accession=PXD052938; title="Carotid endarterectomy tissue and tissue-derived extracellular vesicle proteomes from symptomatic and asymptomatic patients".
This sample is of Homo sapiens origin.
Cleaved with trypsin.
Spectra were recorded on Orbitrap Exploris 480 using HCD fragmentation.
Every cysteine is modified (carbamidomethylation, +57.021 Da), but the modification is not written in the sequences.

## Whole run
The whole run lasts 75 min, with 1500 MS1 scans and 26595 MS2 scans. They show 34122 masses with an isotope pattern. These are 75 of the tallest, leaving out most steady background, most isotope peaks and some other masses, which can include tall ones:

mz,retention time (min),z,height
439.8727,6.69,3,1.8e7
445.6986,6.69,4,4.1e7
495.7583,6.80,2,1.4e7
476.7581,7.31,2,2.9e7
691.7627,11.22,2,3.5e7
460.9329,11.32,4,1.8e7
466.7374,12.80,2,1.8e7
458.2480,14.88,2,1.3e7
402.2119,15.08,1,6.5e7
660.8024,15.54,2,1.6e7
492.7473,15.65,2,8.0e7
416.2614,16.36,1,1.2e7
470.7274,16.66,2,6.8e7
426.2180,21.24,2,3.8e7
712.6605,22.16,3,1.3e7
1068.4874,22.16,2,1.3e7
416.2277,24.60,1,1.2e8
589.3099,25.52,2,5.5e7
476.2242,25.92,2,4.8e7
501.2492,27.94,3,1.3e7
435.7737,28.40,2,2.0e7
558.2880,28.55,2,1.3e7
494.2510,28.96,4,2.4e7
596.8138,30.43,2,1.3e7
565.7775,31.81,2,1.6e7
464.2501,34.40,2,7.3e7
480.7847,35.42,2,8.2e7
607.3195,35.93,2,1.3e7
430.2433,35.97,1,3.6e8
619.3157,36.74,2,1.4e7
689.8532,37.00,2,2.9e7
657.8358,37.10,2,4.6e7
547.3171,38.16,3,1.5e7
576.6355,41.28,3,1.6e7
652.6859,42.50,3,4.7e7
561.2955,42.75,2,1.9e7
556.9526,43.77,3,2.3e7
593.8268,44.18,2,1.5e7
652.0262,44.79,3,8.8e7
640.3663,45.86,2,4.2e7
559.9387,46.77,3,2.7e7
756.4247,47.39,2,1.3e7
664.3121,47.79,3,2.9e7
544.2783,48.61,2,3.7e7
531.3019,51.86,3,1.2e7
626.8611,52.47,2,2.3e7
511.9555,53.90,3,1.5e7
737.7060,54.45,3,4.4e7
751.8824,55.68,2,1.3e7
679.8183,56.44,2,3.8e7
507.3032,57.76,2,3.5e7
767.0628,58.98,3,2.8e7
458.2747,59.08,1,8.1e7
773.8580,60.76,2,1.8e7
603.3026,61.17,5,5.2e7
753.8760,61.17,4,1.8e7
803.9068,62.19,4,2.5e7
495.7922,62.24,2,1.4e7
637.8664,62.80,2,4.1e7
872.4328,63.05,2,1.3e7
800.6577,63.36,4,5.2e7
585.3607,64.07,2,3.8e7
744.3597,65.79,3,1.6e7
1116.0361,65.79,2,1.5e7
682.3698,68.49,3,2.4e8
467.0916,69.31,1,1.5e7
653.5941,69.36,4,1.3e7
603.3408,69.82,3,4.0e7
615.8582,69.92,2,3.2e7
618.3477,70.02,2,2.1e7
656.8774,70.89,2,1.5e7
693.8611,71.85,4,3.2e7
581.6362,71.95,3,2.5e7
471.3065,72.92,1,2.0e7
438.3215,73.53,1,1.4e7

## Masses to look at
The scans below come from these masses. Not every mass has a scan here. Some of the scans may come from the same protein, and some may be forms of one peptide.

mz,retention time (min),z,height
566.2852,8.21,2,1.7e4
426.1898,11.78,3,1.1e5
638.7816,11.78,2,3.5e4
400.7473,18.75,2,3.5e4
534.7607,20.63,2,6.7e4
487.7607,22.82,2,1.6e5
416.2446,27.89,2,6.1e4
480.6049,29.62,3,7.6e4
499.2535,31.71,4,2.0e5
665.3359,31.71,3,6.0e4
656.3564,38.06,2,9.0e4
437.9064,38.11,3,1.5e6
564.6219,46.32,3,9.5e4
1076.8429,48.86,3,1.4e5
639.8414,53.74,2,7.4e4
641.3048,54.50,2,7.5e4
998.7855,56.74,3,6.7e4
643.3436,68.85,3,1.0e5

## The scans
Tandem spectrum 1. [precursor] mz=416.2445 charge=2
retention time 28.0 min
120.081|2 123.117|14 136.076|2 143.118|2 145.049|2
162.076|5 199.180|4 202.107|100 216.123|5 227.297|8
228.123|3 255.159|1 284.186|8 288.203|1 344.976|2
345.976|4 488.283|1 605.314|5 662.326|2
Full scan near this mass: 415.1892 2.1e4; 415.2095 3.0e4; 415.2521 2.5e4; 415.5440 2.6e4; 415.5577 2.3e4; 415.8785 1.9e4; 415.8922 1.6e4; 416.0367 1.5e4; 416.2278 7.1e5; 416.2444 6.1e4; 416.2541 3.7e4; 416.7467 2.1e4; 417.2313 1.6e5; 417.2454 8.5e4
Proposed sequence: LLTLEDK [low, 60%]
Peaks accounted for: a2 (199.18); y5 (605.31)

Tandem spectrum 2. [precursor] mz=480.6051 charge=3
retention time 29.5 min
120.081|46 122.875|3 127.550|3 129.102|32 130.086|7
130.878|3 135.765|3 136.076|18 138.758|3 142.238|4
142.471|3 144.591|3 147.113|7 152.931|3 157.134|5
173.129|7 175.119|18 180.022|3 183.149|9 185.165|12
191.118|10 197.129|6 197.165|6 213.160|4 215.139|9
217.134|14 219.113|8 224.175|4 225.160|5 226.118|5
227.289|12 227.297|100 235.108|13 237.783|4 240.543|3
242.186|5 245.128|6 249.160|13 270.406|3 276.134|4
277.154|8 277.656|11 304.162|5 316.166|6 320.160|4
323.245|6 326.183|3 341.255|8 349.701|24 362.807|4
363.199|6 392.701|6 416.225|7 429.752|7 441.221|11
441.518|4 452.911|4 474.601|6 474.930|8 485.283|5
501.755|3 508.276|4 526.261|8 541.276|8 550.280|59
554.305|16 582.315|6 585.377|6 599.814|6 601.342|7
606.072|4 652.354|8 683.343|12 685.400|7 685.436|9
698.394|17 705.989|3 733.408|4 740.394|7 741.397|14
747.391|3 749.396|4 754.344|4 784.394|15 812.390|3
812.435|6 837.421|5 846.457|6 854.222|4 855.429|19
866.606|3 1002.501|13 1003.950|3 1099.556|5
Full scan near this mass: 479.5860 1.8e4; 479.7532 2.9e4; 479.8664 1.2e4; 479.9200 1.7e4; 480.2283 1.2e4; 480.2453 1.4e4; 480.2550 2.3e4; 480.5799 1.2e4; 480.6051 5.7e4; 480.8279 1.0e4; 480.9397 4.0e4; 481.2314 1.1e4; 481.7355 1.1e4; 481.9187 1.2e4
Proposed sequence: KLVPFATELHER [very high, 99%]
Peaks accounted for: Imm-F (120.08); y1 (175.12); b2-H2O (224.18); b2-NH3 (225.16); b2 (242.19); y4++ (277.66); y2 (304.16); int(PFA) (316.17); int(FAT) (320.16); b3-H2O (323.25); b3 (341.26); y6++ (392.70); y3 (441.22); parent-H2O+++ (474.60); parent-NH3+++ (474.93); y8++ (501.76); y9-H2O++ (541.28); y9++ (550.28); y4 (554.31); b5 (585.38); y10++ (599.81); y5 (683.34); y6 (784.39); y7-H2O (837.42); y7 (855.43); y8 (1002.50); y9 (1099.56)

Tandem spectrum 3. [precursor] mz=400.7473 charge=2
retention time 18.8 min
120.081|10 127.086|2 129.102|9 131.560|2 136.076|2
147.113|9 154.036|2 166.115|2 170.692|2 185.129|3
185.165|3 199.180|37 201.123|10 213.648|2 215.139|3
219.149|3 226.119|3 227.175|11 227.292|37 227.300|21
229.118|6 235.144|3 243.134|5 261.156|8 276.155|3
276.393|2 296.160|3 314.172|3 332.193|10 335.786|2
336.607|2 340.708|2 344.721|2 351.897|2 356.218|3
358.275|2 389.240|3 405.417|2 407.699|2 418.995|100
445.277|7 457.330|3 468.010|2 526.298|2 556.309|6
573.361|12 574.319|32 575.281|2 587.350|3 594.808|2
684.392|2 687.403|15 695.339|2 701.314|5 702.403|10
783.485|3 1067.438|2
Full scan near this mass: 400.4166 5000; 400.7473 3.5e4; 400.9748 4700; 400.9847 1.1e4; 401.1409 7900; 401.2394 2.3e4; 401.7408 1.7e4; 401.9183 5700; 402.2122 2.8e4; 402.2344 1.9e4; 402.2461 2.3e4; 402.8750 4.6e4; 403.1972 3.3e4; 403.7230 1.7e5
Proposed sequence: IIEIANK [very high, 99%]
Peaks accounted for: y1-H2O (129.10); y1 (147.11); a2 (199.18); b2 (227.18); y2 (261.16); int(EIA-H2O) (296.16); int(EIA) (314.17); y3 (332.19); b3 (356.22); y4 (445.28); y5-H2O (556.31); y5 (574.32); y6 (687.40)

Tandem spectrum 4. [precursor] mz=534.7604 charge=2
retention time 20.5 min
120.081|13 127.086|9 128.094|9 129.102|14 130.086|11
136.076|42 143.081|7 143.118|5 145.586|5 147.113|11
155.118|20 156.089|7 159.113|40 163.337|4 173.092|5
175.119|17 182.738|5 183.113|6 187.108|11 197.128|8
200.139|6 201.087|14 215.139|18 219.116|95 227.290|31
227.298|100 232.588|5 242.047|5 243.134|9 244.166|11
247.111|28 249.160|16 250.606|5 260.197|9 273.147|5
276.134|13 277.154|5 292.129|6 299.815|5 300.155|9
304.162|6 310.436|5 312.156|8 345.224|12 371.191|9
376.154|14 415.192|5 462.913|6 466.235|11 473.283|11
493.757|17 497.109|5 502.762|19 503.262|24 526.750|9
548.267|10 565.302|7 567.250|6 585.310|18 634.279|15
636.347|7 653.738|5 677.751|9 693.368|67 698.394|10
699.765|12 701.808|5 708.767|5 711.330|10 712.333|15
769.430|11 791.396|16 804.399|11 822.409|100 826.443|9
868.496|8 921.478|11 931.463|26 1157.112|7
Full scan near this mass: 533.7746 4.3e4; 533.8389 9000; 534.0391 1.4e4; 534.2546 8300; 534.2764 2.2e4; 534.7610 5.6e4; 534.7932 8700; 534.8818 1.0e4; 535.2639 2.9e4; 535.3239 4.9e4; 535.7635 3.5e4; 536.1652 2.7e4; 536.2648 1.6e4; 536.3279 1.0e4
Proposed sequence: M[Oxidation]VEGYQGLR [very high, 99%]
Peaks accounted for: Imm-Y (136.08); y1 (175.12); b2-CH4SO (183.11); a2 (219.12); b2 (247.11); b3-CH4SO (312.16); y3 (345.22); b3 (376.15); y4 (473.28); parent-CH4SO++ (502.76); parent-CH4SO++ isotope (503.26); y5 (636.35); y6 (693.37); y7-H2O (804.40); y7 (822.41); y8 (921.48)

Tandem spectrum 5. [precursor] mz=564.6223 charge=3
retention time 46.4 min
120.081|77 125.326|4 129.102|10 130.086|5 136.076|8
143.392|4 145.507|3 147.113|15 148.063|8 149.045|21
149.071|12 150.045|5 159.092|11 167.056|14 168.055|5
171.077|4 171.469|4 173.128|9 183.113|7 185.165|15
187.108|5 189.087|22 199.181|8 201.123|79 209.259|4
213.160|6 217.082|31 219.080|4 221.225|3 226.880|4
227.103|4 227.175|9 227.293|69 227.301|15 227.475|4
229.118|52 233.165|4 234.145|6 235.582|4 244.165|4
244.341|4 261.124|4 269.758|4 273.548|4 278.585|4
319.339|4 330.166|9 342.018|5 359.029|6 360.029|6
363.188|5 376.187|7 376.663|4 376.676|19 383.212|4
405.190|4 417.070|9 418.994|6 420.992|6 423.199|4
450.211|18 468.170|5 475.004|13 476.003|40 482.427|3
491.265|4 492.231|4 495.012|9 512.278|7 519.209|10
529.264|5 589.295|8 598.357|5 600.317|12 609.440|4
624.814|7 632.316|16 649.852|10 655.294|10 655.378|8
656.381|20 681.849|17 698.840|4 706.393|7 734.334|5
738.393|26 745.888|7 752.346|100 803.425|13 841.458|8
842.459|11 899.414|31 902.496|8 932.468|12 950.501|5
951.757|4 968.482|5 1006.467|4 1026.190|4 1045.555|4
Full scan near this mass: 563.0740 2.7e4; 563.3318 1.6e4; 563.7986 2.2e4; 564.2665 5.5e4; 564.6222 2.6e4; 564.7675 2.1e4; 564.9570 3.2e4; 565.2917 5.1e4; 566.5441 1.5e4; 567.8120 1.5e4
Proposed sequence: SELVAM[Oxidation]LEEEELRK [very high, 99%]
Peaks accounted for: y1-H2O (129.10); y1-NH3 (130.09); y1 (147.11); a2 (189.09); b2 (217.08); b3 (330.17); y10-CH4SO++ (600.32); y10++ (632.32); y11-CH4SO++ (649.85); y11++ (681.85); y12-CH4SO++ (706.39); y12++ (738.39); y6 (803.43); y7 (932.47); y8 (1045.56)
Likely co-fragmented peptide: DLFPYEESK (2+, m/z 564.27): b2 (229.12); y2 (234.15); y3 (363.19); b3 (376.19); y4 (492.23); y5 (655.29); y6 (752.35); y7 (899.41)

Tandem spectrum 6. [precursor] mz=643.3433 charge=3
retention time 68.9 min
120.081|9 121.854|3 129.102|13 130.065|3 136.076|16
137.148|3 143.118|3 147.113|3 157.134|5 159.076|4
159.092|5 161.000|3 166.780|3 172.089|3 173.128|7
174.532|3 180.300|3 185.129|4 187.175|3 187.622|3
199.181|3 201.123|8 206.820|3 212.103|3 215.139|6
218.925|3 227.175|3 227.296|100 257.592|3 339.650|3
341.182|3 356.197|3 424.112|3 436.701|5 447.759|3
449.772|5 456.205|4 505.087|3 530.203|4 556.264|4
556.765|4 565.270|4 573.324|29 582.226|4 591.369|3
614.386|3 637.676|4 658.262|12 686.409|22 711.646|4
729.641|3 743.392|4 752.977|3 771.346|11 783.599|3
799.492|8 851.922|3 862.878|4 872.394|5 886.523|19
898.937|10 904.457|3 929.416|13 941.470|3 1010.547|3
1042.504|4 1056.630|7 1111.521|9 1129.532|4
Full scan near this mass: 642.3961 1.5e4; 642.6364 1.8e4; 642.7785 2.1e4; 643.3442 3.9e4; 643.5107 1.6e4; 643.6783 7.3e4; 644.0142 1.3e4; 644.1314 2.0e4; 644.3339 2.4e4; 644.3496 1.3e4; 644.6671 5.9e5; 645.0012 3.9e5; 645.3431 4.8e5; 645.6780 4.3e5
Proposed sequence: CRPDQ[Deamidated]LTGLSLLPLSEK [moderate, 65%]
Peaks accounted for: y1-H2O (129.10); y1 (147.11); b7++ (436.70); b8-H2O++ (456.21); b10-H2O++ (556.26); b10-H2O++ isotope (556.77); b10++ (565.27); y5 (573.32); b5 (658.26); y6 (686.41); b6 (771.35); y7 (799.49); b7 (872.39); y8 (886.52); b8 (929.42); b9 (1042.50); y10 (1056.63); b10-H2O (1111.52); b10 (1129.53)

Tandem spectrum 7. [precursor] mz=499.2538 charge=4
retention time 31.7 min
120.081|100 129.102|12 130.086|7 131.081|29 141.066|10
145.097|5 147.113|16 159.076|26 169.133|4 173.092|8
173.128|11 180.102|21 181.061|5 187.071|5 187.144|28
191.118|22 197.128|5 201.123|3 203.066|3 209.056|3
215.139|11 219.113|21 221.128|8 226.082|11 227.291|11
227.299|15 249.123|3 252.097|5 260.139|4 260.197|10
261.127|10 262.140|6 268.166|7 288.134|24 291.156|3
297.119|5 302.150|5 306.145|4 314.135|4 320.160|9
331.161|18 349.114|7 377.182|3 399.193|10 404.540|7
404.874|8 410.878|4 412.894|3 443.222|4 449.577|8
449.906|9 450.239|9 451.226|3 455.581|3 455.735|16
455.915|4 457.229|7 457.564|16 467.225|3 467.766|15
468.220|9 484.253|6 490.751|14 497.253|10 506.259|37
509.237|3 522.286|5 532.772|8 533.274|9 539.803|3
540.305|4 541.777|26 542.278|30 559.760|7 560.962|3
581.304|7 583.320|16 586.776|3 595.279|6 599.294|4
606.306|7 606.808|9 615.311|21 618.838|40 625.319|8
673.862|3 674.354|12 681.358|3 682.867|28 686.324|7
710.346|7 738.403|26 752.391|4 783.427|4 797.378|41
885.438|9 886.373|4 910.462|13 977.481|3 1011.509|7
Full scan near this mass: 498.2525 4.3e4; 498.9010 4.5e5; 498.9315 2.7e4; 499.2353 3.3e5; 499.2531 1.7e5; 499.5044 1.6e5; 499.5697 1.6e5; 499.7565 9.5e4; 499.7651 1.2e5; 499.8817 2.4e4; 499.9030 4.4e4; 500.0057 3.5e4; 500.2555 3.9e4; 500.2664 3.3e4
Proposed sequence: ENADSLQASLRPHADELK [high, 90%]
Peaks accounted for: y1-H2O (129.10); y1-NH3 (130.09); y1 (147.11); b2-H2O (226.08); y2 (260.20); b3-H2O (297.12); y11+++ (412.89); y12+++ (455.58); y12+++ isotope (455.92); y14+++ (522.29); y9++ (539.80); y9++ isotope (540.31); y10++ (583.32); y11++ (618.84); y12-H2O++ (673.86); y12-NH3++ (674.35); y12++ (682.87); b13++ (710.35)

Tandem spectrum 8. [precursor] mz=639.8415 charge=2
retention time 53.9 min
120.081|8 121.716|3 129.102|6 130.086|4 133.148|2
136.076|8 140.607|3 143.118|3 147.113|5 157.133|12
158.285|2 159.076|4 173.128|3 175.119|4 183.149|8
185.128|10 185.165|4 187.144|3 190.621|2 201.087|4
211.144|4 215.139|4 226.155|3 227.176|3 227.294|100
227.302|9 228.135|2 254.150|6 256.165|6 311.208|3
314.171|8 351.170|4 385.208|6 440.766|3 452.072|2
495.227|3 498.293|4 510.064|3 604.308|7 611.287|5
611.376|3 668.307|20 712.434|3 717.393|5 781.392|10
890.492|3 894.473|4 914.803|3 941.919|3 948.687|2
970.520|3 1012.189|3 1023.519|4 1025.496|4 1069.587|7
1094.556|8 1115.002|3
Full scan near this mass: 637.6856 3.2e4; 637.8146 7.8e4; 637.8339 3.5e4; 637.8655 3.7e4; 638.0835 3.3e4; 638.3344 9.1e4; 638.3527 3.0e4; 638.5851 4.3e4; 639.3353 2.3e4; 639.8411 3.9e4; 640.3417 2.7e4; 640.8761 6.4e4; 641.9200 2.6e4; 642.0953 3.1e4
Proposed sequence: ALAELLGPYGM[Oxidation]K [very high, 99%]
Peaks accounted for: y1-H2O (129.10); y1-NH3 (130.09); Imm-Y (136.08); y1 (147.11); a2 (157.13); b2 (185.13); b3 (256.17); int(LAE) (314.17); y3 (351.17); b4 (385.21); b5 (498.29); y6-CH4SO (604.31); y5 (611.29); b6 (611.38); y6 (668.31); y7-CH4SO (717.39); y7 (781.39); y8 (894.47); y9 (1023.52); y10 (1094.56)

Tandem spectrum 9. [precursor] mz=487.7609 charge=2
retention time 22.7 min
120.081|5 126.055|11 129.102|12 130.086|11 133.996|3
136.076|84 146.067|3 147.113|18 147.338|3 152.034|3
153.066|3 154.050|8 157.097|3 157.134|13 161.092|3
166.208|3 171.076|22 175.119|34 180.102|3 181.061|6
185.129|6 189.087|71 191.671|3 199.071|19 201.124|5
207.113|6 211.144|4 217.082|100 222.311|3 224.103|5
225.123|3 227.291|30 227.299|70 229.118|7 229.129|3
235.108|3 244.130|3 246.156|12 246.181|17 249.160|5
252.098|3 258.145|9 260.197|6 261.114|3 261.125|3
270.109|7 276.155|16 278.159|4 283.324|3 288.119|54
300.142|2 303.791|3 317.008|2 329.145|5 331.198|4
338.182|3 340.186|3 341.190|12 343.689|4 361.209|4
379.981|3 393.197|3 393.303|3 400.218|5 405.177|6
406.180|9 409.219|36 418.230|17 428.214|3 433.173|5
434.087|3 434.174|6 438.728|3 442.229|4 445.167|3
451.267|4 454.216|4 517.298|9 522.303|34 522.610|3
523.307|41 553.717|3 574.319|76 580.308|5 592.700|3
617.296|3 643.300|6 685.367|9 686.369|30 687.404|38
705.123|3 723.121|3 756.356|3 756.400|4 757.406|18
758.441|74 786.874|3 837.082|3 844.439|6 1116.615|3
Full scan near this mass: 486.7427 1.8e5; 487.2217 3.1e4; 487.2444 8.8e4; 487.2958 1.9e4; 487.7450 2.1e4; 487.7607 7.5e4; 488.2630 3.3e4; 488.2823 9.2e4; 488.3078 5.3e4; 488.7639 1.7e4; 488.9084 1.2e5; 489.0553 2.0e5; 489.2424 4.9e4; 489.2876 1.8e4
Proposed sequence: SEALGVGDVK [very high, 99%]
Peaks accounted for: y1-H2O (129.10); y1-NH3 (130.09); y1 (147.11); int(GV) (157.10); int(AL-CO) (157.13); int(AL) (185.13); a2 (189.09); b2-H2O (199.07); b2 (217.08); y2 (246.18); b3-H2O (270.11); b3 (288.12); int(GVGD) (329.15); y3 (361.21); y4-H2O (400.22); y4 (418.23); y5 (517.30); y6 (574.32); y7 (687.40); y8 (758.44)
Likely co-fragmented peptide: ESAYLYAR (2+, m/z 486.74): y1 (175.12); y2 (246.16); y3 (409.22); y4 (522.30); y5 (685.37); y6 (756.40)

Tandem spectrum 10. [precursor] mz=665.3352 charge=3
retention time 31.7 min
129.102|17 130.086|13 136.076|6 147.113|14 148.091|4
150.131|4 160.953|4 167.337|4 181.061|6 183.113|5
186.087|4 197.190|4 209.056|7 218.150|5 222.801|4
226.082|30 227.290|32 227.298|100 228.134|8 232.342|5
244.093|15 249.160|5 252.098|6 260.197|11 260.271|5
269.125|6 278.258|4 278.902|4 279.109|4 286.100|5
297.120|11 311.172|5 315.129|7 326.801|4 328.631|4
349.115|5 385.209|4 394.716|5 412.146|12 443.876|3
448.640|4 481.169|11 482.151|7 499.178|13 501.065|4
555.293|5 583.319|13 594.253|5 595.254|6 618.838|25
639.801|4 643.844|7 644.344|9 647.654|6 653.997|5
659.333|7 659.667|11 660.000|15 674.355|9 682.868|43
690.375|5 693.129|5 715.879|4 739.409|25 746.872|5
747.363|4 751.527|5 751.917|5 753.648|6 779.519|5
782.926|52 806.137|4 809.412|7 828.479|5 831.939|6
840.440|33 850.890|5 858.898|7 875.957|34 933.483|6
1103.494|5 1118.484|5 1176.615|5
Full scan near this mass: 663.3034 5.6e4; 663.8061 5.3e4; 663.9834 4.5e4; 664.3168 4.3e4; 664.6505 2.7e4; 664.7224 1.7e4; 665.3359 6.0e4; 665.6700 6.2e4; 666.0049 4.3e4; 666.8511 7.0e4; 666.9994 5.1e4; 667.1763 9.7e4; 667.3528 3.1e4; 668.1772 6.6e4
Same neutral mass as scan 7, at another charge and at about the same time. Shared peaks include scan 7's y1, y2, y10++, y11++ and y12++.
Proposed sequence: ENADSLQASLRPHADELK [very high, 99%]
Peaks accounted for: y1-H2O (129.10); y1-NH3 (130.09); y1 (147.11); int(NA) (186.09); b2-H2O (226.08); b2 (244.09); y2 (260.20); b3-H2O (297.12); b3 (315.13); b4-H2O (412.15); b5-H2O (499.18); y10++ (583.32); y11++ (618.84); parent-H2O+++ (659.33); parent-NH3+++ (659.67); parent-NH3+++ isotope (660.00); y12-NH3++ (674.36); y12++ (682.87); y13++ (739.41); y14++ (782.93); y7 (809.41); y15++ (840.44); b16-H2O++ (858.90); y16++ (875.96)

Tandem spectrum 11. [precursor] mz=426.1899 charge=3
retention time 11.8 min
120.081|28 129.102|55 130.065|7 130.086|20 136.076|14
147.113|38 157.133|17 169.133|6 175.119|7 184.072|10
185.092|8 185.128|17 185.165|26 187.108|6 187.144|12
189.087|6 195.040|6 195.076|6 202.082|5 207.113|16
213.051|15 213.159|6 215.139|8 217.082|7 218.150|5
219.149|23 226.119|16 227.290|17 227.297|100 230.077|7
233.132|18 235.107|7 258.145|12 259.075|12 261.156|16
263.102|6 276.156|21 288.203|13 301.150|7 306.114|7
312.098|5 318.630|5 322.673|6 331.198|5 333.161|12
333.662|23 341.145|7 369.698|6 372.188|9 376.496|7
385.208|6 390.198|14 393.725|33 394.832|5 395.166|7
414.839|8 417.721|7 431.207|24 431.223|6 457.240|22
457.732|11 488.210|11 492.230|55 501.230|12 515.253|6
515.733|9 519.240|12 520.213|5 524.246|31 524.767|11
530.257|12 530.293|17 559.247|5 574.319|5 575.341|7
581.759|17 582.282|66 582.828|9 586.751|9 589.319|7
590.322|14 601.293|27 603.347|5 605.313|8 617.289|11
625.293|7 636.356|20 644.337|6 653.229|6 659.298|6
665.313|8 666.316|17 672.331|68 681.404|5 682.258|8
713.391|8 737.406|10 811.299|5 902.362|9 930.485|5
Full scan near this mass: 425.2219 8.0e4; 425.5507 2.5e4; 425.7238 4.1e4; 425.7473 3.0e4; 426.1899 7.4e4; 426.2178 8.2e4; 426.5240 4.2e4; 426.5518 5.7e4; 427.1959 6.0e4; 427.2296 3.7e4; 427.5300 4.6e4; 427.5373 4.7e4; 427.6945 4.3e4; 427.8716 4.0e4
Proposed sequence: NDWRDAEENK [very high, 99%]
Peaks accounted for: y1-H2O (129.10); y1-NH3 (130.09); y1 (147.11); a2 (202.08); b2-NH3 (213.05); b2 (230.08); y2 (261.16); y3-H2O (372.19); y3 (390.20); y7++ (431.21); y4-H2O (501.23); y8-NH3++ (515.73); y4 (519.24); y8++ (524.25); y9++ (581.76)
Likely co-fragmented peptide: IDRTDAISEEK (3+, m/z 426.22): y2 (276.16); y4 (492.23); b5 (601.29); y5 (605.31); b6 (672.33)

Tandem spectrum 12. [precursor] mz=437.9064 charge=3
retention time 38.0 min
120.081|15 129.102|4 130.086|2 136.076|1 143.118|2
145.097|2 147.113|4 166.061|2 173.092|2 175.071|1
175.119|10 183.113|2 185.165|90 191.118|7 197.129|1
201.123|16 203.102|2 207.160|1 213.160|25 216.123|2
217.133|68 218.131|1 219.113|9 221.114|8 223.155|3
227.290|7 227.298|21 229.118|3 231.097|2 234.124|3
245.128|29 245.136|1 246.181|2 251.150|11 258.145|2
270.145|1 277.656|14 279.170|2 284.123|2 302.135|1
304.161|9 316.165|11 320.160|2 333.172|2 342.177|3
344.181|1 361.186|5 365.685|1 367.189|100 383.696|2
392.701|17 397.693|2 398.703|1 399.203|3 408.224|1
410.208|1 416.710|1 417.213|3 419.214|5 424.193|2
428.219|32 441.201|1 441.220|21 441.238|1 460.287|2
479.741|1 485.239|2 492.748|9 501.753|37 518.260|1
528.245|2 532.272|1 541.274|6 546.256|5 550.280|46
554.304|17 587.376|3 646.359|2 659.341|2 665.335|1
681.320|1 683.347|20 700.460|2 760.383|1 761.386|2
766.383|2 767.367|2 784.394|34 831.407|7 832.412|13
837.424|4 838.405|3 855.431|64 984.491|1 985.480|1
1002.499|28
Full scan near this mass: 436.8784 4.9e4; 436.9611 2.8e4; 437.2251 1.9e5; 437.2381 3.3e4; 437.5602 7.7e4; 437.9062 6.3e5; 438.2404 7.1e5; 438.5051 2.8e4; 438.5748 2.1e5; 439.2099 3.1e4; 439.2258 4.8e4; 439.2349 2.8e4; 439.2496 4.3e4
Against scan 2, this peptide measures about 128.10 Da lighter. Recurring here: scan 2's y4++, y5, y6, y6++, y7, y8, y8++ and y9++. Shifted by that mass: that scan's b3 to 213.16 (b2 here).
Proposed sequence: LVPFATELHER [very high, 99%]
Peaks accounted for: Imm-F (120.08); int(AT-CO) (145.10); int(AT) (173.09); y1 (175.12); a2 (185.17); int(FA-CO) (191.12); int(VP) (197.13); int(TE-CO) (203.10); b2 (213.16); int(PF-CO) (217.13); int(FA) (219.11); y3++ (221.11); int(LH-CO) (223.16); int(TE) (231.10); int(PF) (245.13); int(LH) (251.15); y4++ (277.66); int(ATE-H2O) (284.12); int(ATE) (302.14); y2 (304.16); int(PFA) (316.17); int(FAT) (320.16); y5-H2O++ (333.17); y5++ (342.18); int(TEL) (344.18); y9+++ (367.19); y6-H2O++ (383.70); y6++ (392.70); int(PFAT) (417.21); y7-H2O++ (419.21); y3-NH3 (424.19); y7++ (428.22); y3 (441.22); y8-H2O++ (492.75); y8++ (501.75); y9-H2O++ (541.27); int(PFATE) (546.26); y9++ (550.28); y4 (554.30); int(PFATEL) (659.34); y5-H2O (665.34); y5 (683.35); y6-H2O (766.38); y6-NH3 (767.37); y6 (784.39); y7-H2O (837.42); y7-NH3 (838.41); y7 (855.43); y8-H2O (984.49); y8-NH3 (985.48); y8 (1002.50)

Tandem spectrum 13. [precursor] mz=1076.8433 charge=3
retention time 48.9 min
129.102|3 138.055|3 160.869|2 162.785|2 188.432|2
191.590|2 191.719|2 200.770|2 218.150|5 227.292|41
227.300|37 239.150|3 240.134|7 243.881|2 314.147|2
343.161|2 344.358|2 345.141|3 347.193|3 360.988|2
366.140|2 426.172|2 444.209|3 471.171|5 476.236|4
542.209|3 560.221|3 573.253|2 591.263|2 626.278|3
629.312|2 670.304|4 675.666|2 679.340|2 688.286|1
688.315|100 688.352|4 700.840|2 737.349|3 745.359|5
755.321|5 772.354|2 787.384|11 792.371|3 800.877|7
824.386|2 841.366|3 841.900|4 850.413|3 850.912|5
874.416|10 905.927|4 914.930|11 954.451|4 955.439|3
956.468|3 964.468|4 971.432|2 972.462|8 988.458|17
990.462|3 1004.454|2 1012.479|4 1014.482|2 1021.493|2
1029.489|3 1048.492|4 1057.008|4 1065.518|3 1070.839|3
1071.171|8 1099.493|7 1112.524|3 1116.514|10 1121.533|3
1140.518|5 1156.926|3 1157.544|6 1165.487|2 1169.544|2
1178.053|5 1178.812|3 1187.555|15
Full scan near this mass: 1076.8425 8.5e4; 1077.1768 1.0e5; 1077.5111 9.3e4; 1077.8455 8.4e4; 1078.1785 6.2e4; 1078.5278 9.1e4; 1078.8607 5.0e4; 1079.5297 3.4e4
Proposed sequence: QKQEEESLGQVTDQVEVNAQNSVPDEEAK [very high, 99%]
Peaks accounted for: y1-H2O (129.10); y2 (218.15); b2-H2O (239.15); b2-NH3 (240.13); int(NAQ) (314.15); int(DQV) (343.16); int(TDQ) (345.14); y3 (347.19); int(QVTD) (444.21); int(PDEE) (471.17); y4 (476.24); int(PDEEA) (542.21); y5-H2O (573.25); y5 (591.26); b5-NH3 (626.28); y6-H2O (670.30); b12++ (679.34); y6 (688.32); y13++ (700.84); b6-NH3 (755.32); b6 (772.35); y7 (787.38); b14-NH3++ (792.37); b14++ (800.88); b7-H2O (841.37); b15-NH3++ (841.90); b15++ (850.41); b15++ isotope (850.91); y8 (874.42); b16-H2O++ (905.93); b16++ (914.93); b8-H2O (954.45); b8-NH3 (955.44); b17++ (964.47); y9-NH3 (971.43); b8 (972.46); y9 (988.46); b18-H2O++ (1012.48); b18++ (1021.49); b9 (1029.49); b19-NH3++ (1048.49); b19++ (1057.01); parent-H2O+++ (1070.84); parent-NH3+++ (1071.17); y10-NH3 (1099.49); b20-NH3++ (1112.52); y10 (1116.51); b10-NH3 (1140.52); b10 (1157.54); y11-H2O (1169.54); b21++ (1178.05); y11 (1187.56)

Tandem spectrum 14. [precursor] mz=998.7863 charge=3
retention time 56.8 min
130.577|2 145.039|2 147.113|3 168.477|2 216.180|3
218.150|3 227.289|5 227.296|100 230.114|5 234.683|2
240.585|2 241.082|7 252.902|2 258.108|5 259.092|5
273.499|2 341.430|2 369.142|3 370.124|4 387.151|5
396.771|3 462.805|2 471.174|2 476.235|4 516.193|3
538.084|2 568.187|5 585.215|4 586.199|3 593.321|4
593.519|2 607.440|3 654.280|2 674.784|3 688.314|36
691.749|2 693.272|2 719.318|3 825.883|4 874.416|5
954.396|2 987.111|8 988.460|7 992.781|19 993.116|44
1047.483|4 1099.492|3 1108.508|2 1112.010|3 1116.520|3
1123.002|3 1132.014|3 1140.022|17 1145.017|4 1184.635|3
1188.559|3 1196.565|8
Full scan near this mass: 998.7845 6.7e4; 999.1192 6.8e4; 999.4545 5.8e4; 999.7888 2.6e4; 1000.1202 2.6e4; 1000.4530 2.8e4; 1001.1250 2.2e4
Against scan 13, this peptide measures about 234.17 Da lighter. Shared peaks include that scan's y2, y4, y6, y8, y9 and y10.
Proposed sequence: QEEESLGQVTDQVEVNAQNSVPDEEAK with a sodium ion in place of a proton (+21.982 Da); the site is not settled [high, 90%]
Peaks accounted for: y1 (147.11); y2 (218.15); a2 (230.11); b2-NH3 (241.08); b2 (258.11); int(EE) (259.09); b3-H2O (369.14); b3-NH3 (370.12); b3 (387.15); int(PDEE) (471.17); y4 (476.24); b4 (516.19); b5-H2O (585.22); b5-NH3 (586.20); y6 (688.31); y15++ (825.88); y8 (874.42); y9 (988.46); parent-H2O+++ (992.78); parent-NH3+++ (993.12); y19++ (1047.48); y10-NH3 (1099.49); y10 (1116.52); y21++ (1140.02); y22++ (1196.57)

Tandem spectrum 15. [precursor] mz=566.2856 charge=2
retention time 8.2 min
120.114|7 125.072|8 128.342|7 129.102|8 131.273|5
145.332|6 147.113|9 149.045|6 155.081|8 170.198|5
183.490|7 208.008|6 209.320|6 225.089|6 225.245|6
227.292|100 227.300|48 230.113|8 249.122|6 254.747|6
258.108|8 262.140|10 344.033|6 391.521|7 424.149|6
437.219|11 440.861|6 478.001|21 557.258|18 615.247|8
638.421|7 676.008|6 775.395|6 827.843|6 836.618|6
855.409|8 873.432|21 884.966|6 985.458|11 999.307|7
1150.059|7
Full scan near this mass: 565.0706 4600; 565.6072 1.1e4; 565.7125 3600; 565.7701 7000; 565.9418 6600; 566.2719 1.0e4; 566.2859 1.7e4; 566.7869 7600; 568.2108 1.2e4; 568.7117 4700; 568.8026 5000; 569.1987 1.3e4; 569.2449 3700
Proposed sequence: AGEVERDLDK [moderate, 70%]
Peaks accounted for: y1-H2O (129.10); y1 (147.11); a3 (230.11); b3 (258.11); y2 (262.14); y6 (775.40); b9 (985.46)

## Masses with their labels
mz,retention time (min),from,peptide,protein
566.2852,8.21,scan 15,AGEVERDLDK (uncertain),"PLEC, if the peptide is right"
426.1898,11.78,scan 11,NDWRDAEENK,CALD1
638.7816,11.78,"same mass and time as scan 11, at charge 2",NDWRDAEENK,CALD1
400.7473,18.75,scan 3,IIEIANK,MNDA
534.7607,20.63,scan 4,M[Oxidation]VEGYQGLR,PLEC
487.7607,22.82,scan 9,SEALGVGDVK,TES
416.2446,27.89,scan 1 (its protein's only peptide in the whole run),LLTLEDK (uncertain),"SYK, if the peptide is right (rests on one peptide)"
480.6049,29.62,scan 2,KLVPFATELHER,APOA4
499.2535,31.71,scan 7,ENADSLQASLRPHADELK,APOA4
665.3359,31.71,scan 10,ENADSLQASLRPHADELK,APOA4
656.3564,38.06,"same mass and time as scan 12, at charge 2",LVPFATELHER,APOA4
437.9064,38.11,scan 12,LVPFATELHER,APOA4
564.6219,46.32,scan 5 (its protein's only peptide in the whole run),SELVAM[Oxidation]LEEEELRK,ARL1 (rests on one peptide)
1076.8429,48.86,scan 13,QKQEEESLGQVTDQVEVNAQNSVPDEEAK,CALD1
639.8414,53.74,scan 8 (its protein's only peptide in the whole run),ALAELLGPYGM[Oxidation]K,NCKAP1L (rests on one peptide)
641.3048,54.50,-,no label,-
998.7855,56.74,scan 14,QEEESLGQVTDQVEVNAQNSVPDEEAK with a sodium ion in place of a proton (+21.982 Da) (unlocalised),CALD1
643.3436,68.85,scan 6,CRPDQ[Deamidated]LTGLSLLPLSEK (uncertain),"PLEC, if the peptide is right"

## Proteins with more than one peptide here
- Scans 2, 7, 10 and 12: 3 peptides of Apolipoprotein A-IV (APOA4, P06727). These scans cover residues 79-90 and 170-187 of its 396 residues.
- Scans 11, 13 and 14: 3 peptides of Caldesmon (CALD1, Q05682). These scans cover residues 52-80 and 175-184 of its 793 residues.